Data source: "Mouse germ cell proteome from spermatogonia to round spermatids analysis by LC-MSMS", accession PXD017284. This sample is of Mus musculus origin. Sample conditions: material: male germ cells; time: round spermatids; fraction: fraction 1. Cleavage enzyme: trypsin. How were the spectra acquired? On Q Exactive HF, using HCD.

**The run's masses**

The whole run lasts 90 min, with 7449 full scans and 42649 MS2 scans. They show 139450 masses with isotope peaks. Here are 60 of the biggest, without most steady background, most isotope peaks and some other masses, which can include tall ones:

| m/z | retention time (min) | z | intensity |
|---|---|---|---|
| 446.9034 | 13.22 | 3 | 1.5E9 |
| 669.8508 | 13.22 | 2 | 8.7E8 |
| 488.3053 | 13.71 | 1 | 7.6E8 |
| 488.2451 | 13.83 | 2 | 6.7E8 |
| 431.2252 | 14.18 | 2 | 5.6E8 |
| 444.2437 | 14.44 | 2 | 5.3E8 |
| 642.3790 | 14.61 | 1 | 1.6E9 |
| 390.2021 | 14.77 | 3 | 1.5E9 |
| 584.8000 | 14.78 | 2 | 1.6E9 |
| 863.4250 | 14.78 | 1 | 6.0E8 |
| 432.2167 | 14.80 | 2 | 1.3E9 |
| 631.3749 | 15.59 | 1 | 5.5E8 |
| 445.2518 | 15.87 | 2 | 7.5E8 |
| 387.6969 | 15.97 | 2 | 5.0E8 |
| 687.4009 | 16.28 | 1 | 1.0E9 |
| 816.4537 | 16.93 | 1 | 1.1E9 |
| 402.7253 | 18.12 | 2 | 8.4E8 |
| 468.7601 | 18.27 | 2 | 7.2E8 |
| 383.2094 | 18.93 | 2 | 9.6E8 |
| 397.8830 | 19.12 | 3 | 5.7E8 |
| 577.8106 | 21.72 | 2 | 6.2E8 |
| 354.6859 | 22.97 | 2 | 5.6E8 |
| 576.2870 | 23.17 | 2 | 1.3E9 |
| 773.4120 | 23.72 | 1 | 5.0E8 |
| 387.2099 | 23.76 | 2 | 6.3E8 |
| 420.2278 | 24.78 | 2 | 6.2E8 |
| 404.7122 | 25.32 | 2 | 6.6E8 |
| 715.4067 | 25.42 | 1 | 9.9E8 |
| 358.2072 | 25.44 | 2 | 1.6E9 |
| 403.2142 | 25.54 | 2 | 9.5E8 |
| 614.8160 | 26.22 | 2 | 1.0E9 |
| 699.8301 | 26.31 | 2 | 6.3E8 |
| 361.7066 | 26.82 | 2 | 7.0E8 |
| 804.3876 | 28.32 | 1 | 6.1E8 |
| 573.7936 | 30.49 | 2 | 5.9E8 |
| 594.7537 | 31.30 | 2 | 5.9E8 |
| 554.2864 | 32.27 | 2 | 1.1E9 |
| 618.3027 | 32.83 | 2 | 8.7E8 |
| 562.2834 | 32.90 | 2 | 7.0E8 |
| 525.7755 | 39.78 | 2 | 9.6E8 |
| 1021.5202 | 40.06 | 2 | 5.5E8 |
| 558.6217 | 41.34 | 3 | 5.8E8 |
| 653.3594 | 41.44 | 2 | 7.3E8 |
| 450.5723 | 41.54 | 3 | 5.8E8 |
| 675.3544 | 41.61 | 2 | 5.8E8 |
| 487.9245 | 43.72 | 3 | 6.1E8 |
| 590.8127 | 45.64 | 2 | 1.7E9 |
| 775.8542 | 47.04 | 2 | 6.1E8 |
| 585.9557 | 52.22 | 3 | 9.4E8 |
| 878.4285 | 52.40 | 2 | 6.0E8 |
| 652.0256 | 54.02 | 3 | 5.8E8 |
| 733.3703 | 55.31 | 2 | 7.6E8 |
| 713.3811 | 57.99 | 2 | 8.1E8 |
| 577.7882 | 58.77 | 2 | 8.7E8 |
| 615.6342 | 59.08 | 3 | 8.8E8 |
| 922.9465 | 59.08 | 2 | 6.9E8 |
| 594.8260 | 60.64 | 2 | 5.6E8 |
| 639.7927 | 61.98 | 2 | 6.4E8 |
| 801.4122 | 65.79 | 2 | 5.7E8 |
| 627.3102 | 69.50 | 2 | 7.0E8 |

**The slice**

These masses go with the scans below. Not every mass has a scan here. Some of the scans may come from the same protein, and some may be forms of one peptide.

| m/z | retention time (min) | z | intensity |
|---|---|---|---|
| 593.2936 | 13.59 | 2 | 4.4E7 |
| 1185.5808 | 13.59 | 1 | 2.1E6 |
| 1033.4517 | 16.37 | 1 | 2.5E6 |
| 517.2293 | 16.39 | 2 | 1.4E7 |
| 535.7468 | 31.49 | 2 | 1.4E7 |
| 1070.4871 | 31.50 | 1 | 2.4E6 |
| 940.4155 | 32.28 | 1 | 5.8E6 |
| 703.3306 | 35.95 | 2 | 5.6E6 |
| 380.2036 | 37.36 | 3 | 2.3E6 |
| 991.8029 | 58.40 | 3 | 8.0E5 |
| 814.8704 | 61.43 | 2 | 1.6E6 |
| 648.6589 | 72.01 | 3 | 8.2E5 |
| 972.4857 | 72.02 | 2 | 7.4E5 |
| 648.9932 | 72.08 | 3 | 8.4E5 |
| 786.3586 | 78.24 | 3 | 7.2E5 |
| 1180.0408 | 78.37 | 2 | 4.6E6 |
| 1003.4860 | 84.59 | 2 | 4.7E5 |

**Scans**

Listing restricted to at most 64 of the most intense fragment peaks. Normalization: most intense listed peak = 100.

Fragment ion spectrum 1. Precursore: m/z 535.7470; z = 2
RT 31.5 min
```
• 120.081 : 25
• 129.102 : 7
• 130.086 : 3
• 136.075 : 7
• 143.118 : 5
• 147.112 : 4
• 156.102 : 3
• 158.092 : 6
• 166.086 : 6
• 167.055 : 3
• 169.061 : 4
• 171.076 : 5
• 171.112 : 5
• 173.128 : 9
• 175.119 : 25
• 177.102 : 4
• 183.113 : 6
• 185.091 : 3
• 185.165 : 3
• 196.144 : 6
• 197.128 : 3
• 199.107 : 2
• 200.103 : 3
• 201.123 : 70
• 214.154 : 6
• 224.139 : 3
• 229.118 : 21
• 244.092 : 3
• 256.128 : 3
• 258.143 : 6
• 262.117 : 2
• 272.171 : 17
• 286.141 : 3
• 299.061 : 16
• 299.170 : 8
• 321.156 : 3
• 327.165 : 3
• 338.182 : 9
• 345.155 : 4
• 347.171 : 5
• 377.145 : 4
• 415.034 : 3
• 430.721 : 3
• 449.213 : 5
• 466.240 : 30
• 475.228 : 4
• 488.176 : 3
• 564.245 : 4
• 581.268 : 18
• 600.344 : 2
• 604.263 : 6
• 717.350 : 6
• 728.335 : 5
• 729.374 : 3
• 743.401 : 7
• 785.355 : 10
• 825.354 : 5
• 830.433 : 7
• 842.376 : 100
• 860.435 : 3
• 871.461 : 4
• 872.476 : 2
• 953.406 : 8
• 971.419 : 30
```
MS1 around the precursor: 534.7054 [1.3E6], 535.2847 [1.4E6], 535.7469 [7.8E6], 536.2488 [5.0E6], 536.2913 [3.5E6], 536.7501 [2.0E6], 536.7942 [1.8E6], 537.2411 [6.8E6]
Interpreted peaks:
m/z 175.119: y1 +R
m/z 338.182: y2 +Y
m/z 466.240: y3 +Q
m/z 581.268: y4 +D
m/z 728.335: y5 +F
m/z 785.355: y6 +G
m/z 842.376: y7 +G
m/z 971.419: y8 +E
m/z 229.118: b2 +VE
m/z 286.141: b3 +G
m/z 158.092: y1-NH3
m/z 321.156: y2-NH3
m/z 449.213: y3-NH3
m/z 564.245: y4-NH3
m/z 825.354: y7-NH3
m/z 953.406: y8-H2O
m/z 201.123: a2
m/z 258.143: a3
m/z 244.092: internal DQ
m/z 262.117: internal GGF
m/z 377.145: internal GGFD
m/z 120.081: imm F
m/z 136.075: imm Y
Interpretation: VEGGFDQYR [near certain, 99%]

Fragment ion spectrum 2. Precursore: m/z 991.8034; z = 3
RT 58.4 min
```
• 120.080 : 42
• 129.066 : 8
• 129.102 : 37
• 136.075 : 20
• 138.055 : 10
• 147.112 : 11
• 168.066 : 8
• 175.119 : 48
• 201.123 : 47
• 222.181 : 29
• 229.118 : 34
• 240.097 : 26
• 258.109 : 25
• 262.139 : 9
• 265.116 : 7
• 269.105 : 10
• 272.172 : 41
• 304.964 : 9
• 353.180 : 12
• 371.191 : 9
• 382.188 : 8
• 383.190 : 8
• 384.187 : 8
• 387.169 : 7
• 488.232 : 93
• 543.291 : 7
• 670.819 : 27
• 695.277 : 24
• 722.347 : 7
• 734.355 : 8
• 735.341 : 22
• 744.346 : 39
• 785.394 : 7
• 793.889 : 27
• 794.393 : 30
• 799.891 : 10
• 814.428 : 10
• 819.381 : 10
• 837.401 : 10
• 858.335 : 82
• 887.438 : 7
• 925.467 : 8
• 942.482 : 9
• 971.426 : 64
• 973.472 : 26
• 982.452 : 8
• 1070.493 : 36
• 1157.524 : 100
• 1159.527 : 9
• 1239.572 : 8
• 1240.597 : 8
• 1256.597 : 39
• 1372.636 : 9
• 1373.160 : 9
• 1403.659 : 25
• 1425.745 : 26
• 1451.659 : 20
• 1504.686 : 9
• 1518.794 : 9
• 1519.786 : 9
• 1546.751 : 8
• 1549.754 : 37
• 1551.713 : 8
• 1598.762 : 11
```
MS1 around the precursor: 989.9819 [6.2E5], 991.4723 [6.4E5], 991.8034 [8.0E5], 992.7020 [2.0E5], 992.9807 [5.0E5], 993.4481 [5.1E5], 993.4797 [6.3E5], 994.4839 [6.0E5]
Interpreted peaks:
m/z 175.119: y1 +R
m/z 695.277: y6
m/z 858.335: y7 +Y
m/z 971.426: y8 +I
m/z 1070.493: y9 +V
m/z 1157.524: y10 +S
m/z 1256.597: y11 +V
m/z 1403.659: y12 +F
m/z 229.118: b2 +VE
m/z 734.355: b13^2
m/z 1239.572: y11-NH3
m/z 744.346: y13-NH3^2
m/z 1551.713: b14-NH3
m/z 201.123: a2
m/z 240.097: internal EQ-H2O
m/z 258.109: internal EQ
m/z 120.080: imm F
m/z 136.075: imm Y
Interpretation: VEPPKKEGTEEQDTFVSVIYC(cam)SGTDR picked at isotope +2 [very likely, 90%]

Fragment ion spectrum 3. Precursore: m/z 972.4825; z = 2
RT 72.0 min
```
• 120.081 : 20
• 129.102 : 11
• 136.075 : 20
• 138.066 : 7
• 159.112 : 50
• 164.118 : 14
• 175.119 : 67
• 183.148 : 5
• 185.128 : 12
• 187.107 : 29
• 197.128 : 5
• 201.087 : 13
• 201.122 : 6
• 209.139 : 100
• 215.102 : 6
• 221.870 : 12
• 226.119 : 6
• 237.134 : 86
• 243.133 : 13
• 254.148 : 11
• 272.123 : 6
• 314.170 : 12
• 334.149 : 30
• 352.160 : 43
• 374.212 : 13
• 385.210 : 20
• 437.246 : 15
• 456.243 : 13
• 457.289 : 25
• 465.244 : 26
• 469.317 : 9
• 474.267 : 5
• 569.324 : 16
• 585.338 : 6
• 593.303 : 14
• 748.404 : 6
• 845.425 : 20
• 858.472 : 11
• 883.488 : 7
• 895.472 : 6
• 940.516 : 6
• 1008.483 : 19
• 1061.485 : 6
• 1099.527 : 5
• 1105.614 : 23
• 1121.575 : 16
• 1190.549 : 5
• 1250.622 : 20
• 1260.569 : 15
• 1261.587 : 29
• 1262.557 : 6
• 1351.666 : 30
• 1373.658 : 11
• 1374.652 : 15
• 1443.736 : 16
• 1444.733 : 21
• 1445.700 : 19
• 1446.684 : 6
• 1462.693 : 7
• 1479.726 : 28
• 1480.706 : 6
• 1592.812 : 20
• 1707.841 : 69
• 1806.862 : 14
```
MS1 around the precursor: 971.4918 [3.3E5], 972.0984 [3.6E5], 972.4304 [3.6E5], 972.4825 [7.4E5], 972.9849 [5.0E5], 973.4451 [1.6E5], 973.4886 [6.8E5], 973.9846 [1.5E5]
Interpreted peaks:
m/z 175.119: y1 +R
m/z 474.267: y4 +IAD
m/z 845.425: y7 +LEE
m/z 1008.483: y8 +Y
m/z 1121.575: y9 +L
m/z 1250.622: y10 +E
m/z 1351.666: y11 +T
m/z 1479.726: y12 +Q
m/z 1592.812: y13 +I
m/z 1707.841: y14 +D
m/z 237.134: b2 +HV
m/z 352.160: b3 +D
m/z 465.244: b4 +I
m/z 593.303: b5 +Q
m/z 1099.527: b9
m/z 1462.693: y12-NH3
m/z 334.149: b3-H2O
m/z 209.139: a2
m/z 437.246: a4
m/z 185.128: internal IA
m/z 187.107: internal VD-CO
m/z 215.102: internal VD
m/z 243.133: internal EL
m/z 314.170: internal EIA
m/z 456.243: internal VDIQ
m/z 136.075: imm Y
Interpretation: HVDIQTELYLEEIADR [near certain, 99%]

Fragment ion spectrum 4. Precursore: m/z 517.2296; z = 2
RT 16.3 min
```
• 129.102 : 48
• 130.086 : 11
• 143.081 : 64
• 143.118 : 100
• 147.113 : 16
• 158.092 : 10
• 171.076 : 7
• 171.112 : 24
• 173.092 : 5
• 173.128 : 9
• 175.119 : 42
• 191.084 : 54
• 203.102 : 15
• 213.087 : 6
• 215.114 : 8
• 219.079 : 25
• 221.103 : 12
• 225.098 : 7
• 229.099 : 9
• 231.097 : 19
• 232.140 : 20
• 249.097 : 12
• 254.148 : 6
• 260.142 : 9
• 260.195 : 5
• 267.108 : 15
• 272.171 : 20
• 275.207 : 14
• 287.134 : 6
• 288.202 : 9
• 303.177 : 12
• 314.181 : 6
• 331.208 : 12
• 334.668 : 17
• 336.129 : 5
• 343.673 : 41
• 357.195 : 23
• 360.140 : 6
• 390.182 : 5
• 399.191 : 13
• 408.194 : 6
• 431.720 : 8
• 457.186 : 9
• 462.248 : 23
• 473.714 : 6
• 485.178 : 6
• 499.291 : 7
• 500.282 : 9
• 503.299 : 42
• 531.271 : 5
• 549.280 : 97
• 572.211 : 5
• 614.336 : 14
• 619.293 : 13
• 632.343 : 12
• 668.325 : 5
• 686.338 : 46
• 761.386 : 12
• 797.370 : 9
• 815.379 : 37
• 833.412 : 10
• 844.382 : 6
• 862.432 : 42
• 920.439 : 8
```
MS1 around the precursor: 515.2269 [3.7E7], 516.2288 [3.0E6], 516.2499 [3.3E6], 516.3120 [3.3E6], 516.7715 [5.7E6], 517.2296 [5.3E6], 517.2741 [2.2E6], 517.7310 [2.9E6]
Interpreted peaks:
m/z 175.119: y1 +R
m/z 232.140: y2 +G
m/z 331.208: y3 +V
m/z 462.248: y4 +M
m/z 549.280: y5 +S
m/z 686.338: y6 +H
m/z 343.673: y6^2
m/z 815.379: y7 +E
m/z 408.194: y7^2
m/z 473.714: y8^2 +M
m/z 219.079: b2 +SM
m/z 485.178: b4 +EH
m/z 572.211: b5 +S
m/z 158.092: y1-NH3
m/z 215.114: y2-NH3
m/z 314.181: y3-NH3
m/z 531.271: y5-H2O
m/z 668.325: y6-H2O
m/z 334.668: y6-H2O^2
m/z 797.370: y7-H2O
m/z 399.191: y7-H2O^2
m/z 191.084: a2
m/z 457.186: a4
m/z 225.098: internal HS
m/z 249.097: internal EH-H2O
m/z 267.108: internal EH
Interpretation: SMEHSMVGR [near certain, 99%]

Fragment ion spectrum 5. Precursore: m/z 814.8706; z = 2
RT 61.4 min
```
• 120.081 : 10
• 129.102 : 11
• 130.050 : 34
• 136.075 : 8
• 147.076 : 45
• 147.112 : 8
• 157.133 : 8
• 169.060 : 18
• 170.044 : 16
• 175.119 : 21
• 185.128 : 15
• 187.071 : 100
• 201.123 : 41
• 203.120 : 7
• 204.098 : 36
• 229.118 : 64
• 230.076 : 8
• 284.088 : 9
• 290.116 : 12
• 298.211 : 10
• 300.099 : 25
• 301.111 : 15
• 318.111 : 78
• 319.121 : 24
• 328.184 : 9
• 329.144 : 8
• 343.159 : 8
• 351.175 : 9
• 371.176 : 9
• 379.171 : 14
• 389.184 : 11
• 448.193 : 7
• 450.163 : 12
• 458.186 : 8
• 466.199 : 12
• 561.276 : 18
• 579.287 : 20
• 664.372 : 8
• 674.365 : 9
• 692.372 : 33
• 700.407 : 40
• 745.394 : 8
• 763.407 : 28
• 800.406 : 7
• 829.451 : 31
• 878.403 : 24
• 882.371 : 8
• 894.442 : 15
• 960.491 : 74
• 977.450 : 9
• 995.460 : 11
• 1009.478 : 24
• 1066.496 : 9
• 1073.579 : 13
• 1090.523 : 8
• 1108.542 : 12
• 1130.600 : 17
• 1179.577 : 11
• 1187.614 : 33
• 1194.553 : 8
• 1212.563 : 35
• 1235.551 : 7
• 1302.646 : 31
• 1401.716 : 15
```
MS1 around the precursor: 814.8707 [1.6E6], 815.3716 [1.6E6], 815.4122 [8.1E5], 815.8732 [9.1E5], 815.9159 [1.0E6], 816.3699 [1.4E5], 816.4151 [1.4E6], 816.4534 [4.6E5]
Interpreted peaks:
m/z 147.076: y1 +Q
m/z 204.098: y2 +G
m/z 319.121: y3 +D
m/z 450.163: y4 +M
m/z 1212.563: y12
m/z 187.071: b2 +EG
m/z 318.111: b3 +M
m/z 882.371: b9
m/z 995.460: b10 +L
m/z 1108.542: b11 +L
m/z 1179.577: b12 +A
m/z 130.050: y1-NH3
m/z 301.111: y3-H2O
m/z 1194.553: y12-H2O
m/z 169.060: b2-H2O
m/z 300.099: b3-H2O
m/z 977.450: b10-H2O
m/z 1090.523: b11-H2O
m/z 290.116: a3
m/z 298.211: internal LLA
m/z 379.171: internal PSGH
m/z 579.287: internal PSGHSL
Interpretation: EGMVPSGHSLLAMDGQ [near certain, 99%]
Another precursor seems to contribute: VEVDGGIMEGGGQILR (2+), giving y1 175.119, b2 229.118, b3 328.184, y7 700.407, y8 829.451, y9 960.491, y10 1073.579, y11 1130.600, y12 1187.614, y13 1302.646, y14 1401.716

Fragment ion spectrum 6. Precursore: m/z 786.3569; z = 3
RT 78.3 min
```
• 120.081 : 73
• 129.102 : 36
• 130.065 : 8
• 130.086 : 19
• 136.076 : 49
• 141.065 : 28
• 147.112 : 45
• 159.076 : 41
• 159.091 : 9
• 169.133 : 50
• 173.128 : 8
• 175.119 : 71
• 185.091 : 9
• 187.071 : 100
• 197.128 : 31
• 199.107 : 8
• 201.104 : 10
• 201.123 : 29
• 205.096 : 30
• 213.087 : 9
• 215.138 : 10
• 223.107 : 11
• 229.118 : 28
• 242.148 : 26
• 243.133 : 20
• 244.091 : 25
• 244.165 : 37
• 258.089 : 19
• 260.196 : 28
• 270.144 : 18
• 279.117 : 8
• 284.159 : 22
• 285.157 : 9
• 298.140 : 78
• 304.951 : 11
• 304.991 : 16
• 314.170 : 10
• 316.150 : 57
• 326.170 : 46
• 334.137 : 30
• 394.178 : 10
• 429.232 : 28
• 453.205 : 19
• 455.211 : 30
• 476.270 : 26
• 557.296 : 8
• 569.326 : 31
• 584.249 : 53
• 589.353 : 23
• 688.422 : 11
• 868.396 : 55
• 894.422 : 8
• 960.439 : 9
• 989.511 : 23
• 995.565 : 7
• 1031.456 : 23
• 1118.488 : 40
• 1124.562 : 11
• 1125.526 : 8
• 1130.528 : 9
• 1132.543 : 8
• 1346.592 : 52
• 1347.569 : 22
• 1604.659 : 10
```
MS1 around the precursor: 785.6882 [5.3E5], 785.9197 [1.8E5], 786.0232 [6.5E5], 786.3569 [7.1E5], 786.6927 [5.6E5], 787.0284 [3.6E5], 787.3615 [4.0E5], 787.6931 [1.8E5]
Interpreted peaks:
m/z 175.119: y1 +R
m/z 453.205: y3 +YD
m/z 584.249: y4 +M
m/z 868.396: y7 +GNI
m/z 1031.456: y8 +Y
m/z 1118.488: y9 +S
m/z 1346.592: y11 +PM
m/z 1604.659: y13 +EE
m/z 316.150: b3 +DSI
m/z 429.232: b4 +L
m/z 557.296: b5 +Q
m/z 298.140: b3-H2O
m/z 285.157: internal GNI
m/z 326.170: internal PVE
m/z 455.211: internal PVEE
m/z 136.076: imm Y
Interpretation: DSILQPVEEPMSYGNIMYDR [very likely, 90%]

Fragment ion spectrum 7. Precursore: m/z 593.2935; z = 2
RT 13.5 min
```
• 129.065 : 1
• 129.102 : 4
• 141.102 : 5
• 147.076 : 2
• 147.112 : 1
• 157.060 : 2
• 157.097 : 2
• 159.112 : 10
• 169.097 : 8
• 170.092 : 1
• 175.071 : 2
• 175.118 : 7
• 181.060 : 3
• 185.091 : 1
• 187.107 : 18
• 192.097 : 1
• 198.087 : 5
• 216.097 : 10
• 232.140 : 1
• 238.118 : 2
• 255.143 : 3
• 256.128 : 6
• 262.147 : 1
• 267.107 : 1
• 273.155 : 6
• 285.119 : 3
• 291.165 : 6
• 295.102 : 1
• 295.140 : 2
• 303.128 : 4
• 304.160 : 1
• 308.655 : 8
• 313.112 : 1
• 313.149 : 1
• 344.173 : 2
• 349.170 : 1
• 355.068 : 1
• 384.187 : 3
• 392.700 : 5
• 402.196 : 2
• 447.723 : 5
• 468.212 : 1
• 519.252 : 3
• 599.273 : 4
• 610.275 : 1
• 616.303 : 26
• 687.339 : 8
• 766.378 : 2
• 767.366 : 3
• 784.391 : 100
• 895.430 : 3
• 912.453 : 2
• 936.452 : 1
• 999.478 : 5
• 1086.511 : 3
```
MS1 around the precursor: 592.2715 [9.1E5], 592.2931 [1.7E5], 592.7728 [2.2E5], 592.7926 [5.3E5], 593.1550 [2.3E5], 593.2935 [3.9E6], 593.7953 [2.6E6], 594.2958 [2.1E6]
Interpreted peaks:
m/z 175.118: y1 +R
m/z 304.160: y2 +E
m/z 519.252: y4 +SQ
m/z 616.303: y5 +P
m/z 308.655: y5^2
m/z 687.339: y6 +A
m/z 344.173: y6^2
m/z 784.391: y7 +P
m/z 392.700: y7^2
m/z 912.453: y8 +Q
m/z 999.478: y9 +S
m/z 1086.511: y10 +S
m/z 187.107: b2 +VS
m/z 402.196: b4 +SQ
m/z 599.273: y5-NH3
m/z 766.378: y7-H2O
m/z 767.366: y7-NH3
m/z 895.430: y8-NH3
m/z 447.723: y8-H2O^2
m/z 169.097: b2-H2O
m/z 256.128: b3-H2O
m/z 384.187: b4-H2O
m/z 159.112: a2
m/z 147.076: internal SS-CO
m/z 157.060: internal SS-H2O
m/z 157.097: internal PS-CO
m/z 175.071: internal SS
m/z 185.091: internal PS
m/z 198.087: internal SQ-H2O
m/z 216.097: internal SQ
m/z 285.119: internal SSQ-H2O
m/z 295.140: internal SQP-H2O
m/z 303.128: internal SSQ
m/z 313.149: internal SQP
Interpretation: VSSQPAPSQER [near certain, 99%]

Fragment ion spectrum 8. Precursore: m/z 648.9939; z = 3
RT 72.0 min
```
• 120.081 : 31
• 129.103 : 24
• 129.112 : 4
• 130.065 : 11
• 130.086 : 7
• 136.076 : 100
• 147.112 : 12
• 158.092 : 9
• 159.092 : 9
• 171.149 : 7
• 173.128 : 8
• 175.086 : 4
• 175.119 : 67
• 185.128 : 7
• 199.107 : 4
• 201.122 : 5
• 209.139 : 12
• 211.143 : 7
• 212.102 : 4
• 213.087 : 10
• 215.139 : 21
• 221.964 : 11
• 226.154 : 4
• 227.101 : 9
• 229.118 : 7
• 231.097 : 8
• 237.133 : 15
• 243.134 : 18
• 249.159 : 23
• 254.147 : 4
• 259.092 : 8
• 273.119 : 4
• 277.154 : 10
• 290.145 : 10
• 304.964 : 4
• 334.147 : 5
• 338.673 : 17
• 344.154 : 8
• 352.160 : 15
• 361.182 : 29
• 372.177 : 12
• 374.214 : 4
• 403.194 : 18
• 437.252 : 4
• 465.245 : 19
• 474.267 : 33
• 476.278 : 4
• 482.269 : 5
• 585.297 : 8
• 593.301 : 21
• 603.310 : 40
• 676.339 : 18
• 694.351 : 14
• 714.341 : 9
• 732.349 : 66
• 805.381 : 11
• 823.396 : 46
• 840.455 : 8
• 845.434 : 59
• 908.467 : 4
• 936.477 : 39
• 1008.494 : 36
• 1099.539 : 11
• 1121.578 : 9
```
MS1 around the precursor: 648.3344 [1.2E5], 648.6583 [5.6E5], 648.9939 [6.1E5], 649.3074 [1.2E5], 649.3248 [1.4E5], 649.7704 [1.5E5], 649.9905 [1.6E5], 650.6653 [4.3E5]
Interpreted peaks:
m/z 175.119: y1 +R
m/z 290.145: y2 +D
m/z 361.182: y3 +A
m/z 474.267: y4 +I
m/z 603.310: y5 +E
m/z 732.349: y6 +E
m/z 845.434: y7 +L
m/z 1008.494: y8 +Y
m/z 1121.578: y9 +L
m/z 676.339: y11^2 +TE
m/z 237.133: b2 +HV
m/z 352.160: b3 +D
m/z 465.245: b4 +I
m/z 593.301: b5 +Q
m/z 694.351: b6 +T
m/z 823.396: b7 +E
m/z 936.477: b8 +L
m/z 1099.539: b9 +Y
m/z 158.092: y1-NH3
m/z 273.119: y2-NH3
m/z 344.154: y3-NH3
m/z 585.297: y5-H2O
m/z 714.341: y6-H2O
m/z 334.147: b3-H2O
m/z 338.673: b6-H2O^2
m/z 805.381: b7-H2O
m/z 403.194: b7-H2O^2
m/z 209.139: a2
m/z 437.252: a4
m/z 185.128: internal IA
m/z 201.122: internal DI-CO
m/z 213.087: internal TE-H2O
m/z 215.139: internal EL-CO
m/z 229.118: internal DI
m/z 231.097: internal TE
m/z 243.134: internal EL
m/z 249.159: internal LY-CO
m/z 259.092: internal EE
m/z 277.154: internal LY
m/z 372.177: internal LEE
m/z 129.112: imm R
m/z 136.076: imm Y
Interpretation: HVDIQTELYLEEIADR picked at isotope +1 [near certain, 99%]

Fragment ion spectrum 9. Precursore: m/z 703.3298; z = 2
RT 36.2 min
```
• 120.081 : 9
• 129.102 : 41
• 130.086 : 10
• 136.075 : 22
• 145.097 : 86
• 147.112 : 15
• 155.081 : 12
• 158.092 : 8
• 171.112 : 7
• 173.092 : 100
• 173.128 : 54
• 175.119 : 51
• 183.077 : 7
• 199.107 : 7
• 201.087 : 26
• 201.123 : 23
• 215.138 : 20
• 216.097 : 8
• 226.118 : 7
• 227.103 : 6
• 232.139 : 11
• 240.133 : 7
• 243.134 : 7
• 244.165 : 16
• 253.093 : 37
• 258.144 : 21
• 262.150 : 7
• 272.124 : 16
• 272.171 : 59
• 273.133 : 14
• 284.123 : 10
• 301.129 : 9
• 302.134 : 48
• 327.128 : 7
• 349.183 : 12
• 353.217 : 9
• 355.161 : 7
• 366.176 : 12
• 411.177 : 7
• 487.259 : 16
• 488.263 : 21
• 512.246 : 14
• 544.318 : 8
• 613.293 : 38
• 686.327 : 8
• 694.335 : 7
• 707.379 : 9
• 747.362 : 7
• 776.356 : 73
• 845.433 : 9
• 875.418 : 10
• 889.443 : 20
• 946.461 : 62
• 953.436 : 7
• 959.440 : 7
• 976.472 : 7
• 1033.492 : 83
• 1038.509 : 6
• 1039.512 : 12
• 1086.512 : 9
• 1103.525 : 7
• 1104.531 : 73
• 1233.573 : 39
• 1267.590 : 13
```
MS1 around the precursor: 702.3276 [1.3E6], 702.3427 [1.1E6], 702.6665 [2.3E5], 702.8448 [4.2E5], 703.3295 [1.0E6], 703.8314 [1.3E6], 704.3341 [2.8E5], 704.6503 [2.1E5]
Interpreted peaks:
m/z 175.119: y1 +R
m/z 262.150: y2 +S
m/z 349.183: y3 +S
m/z 512.246: y4 +Y
m/z 613.293: y5 +T
m/z 776.356: y6 +Y
m/z 889.443: y7 +L
m/z 946.461: y8 +G
m/z 1033.492: y9 +S
m/z 1104.531: y10 +A
m/z 1233.573: y11 +E
m/z 173.092: b2 +TA
m/z 302.134: b3 +E
m/z 158.092: y1-NH3
m/z 1086.512: y10-H2O
m/z 155.081: b2-H2O
m/z 284.123: b3-H2O
m/z 355.161: b4-H2O
m/z 145.097: a2
m/z 171.112: internal GL
m/z 183.077: internal AE-H2O
m/z 201.087: internal AE
m/z 216.097: internal ASG
m/z 240.133: internal SGL-H2O
m/z 258.144: internal SGL
m/z 272.124: internal AEA
m/z 136.075: imm Y
Interpretation: TAEASGLYTYSSR [near certain, 99%]

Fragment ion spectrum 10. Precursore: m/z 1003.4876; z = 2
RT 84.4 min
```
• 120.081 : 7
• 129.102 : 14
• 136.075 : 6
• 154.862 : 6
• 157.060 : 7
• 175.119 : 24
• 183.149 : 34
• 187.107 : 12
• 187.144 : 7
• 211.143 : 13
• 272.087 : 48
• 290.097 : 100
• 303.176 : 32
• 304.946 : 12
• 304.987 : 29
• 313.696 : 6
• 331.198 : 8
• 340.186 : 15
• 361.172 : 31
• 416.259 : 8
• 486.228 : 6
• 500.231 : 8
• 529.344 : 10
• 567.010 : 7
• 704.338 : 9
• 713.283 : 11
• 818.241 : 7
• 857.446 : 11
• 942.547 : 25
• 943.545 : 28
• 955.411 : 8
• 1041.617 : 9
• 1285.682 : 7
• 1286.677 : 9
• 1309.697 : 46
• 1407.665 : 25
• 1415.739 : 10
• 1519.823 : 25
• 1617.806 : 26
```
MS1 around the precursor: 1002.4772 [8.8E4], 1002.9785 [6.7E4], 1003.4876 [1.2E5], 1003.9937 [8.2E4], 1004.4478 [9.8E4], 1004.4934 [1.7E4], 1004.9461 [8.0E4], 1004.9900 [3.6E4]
Interpreted peaks:
m/z 331.198: y3 +PSK
m/z 713.283: y7
m/z 955.411: y9 +LE
m/z 1407.665: y13
m/z 704.338: y13^2
m/z 1617.806: y15 +PL
m/z 290.097: b3 +SSD
m/z 129.102: y1-H2O
m/z 1309.697: y13-H3PO4
m/z 1519.823: y15-H3PO4
m/z 157.060: b2-H2O
m/z 272.087: b3-H2O
m/z 183.149: internal PL-CO
m/z 211.143: internal PL
m/z 340.186: internal PLE
Interpretation: SSDVPLPLELLETGGS(ph)PSK [likely, 75%]; SSDVPLPLELLET(ph)GGSPSK [long shot, 10%]; anything else [long shot, 15%]

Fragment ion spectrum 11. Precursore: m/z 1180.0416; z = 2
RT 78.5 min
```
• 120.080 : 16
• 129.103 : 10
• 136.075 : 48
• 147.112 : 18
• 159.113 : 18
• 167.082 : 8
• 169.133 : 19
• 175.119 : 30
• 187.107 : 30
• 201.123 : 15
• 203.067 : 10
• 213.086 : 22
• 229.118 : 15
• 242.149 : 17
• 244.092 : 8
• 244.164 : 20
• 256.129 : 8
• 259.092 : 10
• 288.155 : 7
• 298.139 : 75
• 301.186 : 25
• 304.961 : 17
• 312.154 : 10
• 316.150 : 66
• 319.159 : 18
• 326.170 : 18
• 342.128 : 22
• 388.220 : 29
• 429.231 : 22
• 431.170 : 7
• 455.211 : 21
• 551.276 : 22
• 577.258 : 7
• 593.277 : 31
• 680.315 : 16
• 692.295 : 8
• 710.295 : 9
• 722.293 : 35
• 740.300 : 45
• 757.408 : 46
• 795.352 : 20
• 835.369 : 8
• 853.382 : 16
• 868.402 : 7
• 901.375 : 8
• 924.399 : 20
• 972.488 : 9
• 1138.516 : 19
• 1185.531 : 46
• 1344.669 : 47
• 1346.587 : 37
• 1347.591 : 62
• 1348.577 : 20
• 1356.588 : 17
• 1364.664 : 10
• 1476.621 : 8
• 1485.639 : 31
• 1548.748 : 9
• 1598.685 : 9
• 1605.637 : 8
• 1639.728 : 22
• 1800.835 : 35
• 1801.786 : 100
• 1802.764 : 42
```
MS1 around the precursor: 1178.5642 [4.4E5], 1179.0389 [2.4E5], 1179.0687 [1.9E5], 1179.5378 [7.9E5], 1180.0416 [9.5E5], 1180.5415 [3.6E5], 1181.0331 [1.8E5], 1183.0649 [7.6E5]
Interpreted peaks:
m/z 175.119: y1 +R
m/z 868.402: y7
m/z 1346.587: y11
m/z 203.067: b2 +DS
m/z 316.150: b3 +I
m/z 429.231: b4 +L
m/z 298.139: b3-H2O
m/z 288.155: a3
m/z 326.170: internal PVE
m/z 455.211: internal PVEE
m/z 136.075: imm Y
m/z 1347.591: y11+i
Interpretation: DSILQPVEEPMSYGNIMYDR picked at isotope +2 [toss-up, 55%]; DSILQPVEEPMSYGN(deam)IMYDR picked at isotope +1 [long shot, 10%]; anything else [long shot, 35%]

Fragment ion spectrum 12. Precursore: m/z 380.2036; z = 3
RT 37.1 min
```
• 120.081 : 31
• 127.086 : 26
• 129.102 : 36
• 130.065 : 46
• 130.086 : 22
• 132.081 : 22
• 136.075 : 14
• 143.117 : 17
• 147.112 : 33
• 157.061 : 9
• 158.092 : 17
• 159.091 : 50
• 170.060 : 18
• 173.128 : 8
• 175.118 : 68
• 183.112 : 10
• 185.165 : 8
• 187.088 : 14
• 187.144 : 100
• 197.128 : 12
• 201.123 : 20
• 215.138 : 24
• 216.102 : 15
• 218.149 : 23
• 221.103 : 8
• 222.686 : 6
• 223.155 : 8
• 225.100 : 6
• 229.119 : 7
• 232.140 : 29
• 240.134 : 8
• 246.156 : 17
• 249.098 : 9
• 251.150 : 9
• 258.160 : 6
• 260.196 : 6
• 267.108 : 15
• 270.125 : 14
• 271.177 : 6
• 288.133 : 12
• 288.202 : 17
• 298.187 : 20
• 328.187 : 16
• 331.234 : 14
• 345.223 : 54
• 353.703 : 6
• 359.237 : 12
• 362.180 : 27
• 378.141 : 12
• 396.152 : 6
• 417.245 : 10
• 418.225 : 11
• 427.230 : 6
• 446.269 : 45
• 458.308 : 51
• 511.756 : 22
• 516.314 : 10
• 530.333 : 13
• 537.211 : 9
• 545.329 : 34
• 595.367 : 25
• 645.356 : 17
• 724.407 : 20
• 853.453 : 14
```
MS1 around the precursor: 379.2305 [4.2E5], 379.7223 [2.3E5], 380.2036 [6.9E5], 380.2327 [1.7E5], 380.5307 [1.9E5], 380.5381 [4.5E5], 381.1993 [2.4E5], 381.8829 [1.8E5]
Interpreted peaks:
m/z 175.118: y1 +R
m/z 246.156: y2 +A
m/z 345.223: y3 +V
m/z 458.308: y4 +L
m/z 595.367: y5 +H
m/z 298.187: y5^2
m/z 724.407: y6 +E
m/z 853.453: y7 +E
m/z 427.230: y7^2
m/z 158.092: y1-NH3
m/z 353.703: y6-H2O^2
m/z 418.225: y7-H2O^2
m/z 511.756: y8-NH3^2
m/z 258.160: a2
m/z 378.141: internal EEH-H2O
m/z 396.152: internal EEH
m/z 159.091: imm W
Interpretation: VWEEHLVAR [near certain, 99%]

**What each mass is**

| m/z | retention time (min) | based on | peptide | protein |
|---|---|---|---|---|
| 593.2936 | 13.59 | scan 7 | VSSQPAPSQER | Rsph3a (or a close relative) |
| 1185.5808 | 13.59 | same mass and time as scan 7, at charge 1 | VSSQPAPSQER | Rsph3a (or a close relative) |
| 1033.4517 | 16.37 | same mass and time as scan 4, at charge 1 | SMEHSMVGR | Rsph3a (or a close relative) |
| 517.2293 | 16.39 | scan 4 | SMEHSMVGR | Rsph3a (or a close relative) |
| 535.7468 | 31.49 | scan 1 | VEGGFDQYR | Abcf3 |
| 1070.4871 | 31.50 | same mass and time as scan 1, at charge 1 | VEGGFDQYR | Abcf3 |
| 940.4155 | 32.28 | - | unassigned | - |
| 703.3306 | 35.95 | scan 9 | TAEASGLYTYSSR | Rsph3a (or a close relative) |
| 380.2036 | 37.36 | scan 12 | VWEEHLVAR | Nek1 |
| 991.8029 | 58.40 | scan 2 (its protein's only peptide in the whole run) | VEPPKKEGTEEQDTFVSVIYC(cam)SGTDR picked at isotope +2 | Birc6 (rests on one peptide) |
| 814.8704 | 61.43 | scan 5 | EGMVPSGHSLLAMDGQ | Ptpn9 |
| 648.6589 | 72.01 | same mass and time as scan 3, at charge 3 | HVDIQTELYLEEIADR | Rsph3a (or a close relative) |
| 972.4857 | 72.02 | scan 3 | HVDIQTELYLEEIADR | Rsph3a (or a close relative) |
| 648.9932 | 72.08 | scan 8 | HVDIQTELYLEEIADR picked at isotope +1 | Rsph3a (or a close relative) |
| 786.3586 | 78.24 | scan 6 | DSILQPVEEPMSYGNIMYDR | Rsph3a (or a close relative) |
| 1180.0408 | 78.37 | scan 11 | DSILQPVEEPMSYGNIMYDR picked at isotope +2 (uncertain) | Rsph3a (or a close relative), if the peptide is right |
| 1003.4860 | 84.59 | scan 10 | SSDVPLPLELLETGGS(ph)PSK (site uncertain) | Nek1 |

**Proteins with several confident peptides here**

- Scans 3, 4, 6, 7, 8 and 9: 5 peptides of Radial spoke head protein 3 homolog A (Rsph3a, Q3UFY4). These scans cover residues 135-147, 160-179, 236-251, 429-437 and 494-504 of its 516 residues. Each could also come from a close relative. Scan 11 may belong here too.
- Scans 10 and 12: 2 peptides of Serine/threonine-protein kinase Nek1 (Nek1, P51954). These scans cover residues 592-600 and 603-621 of its 1203 residues.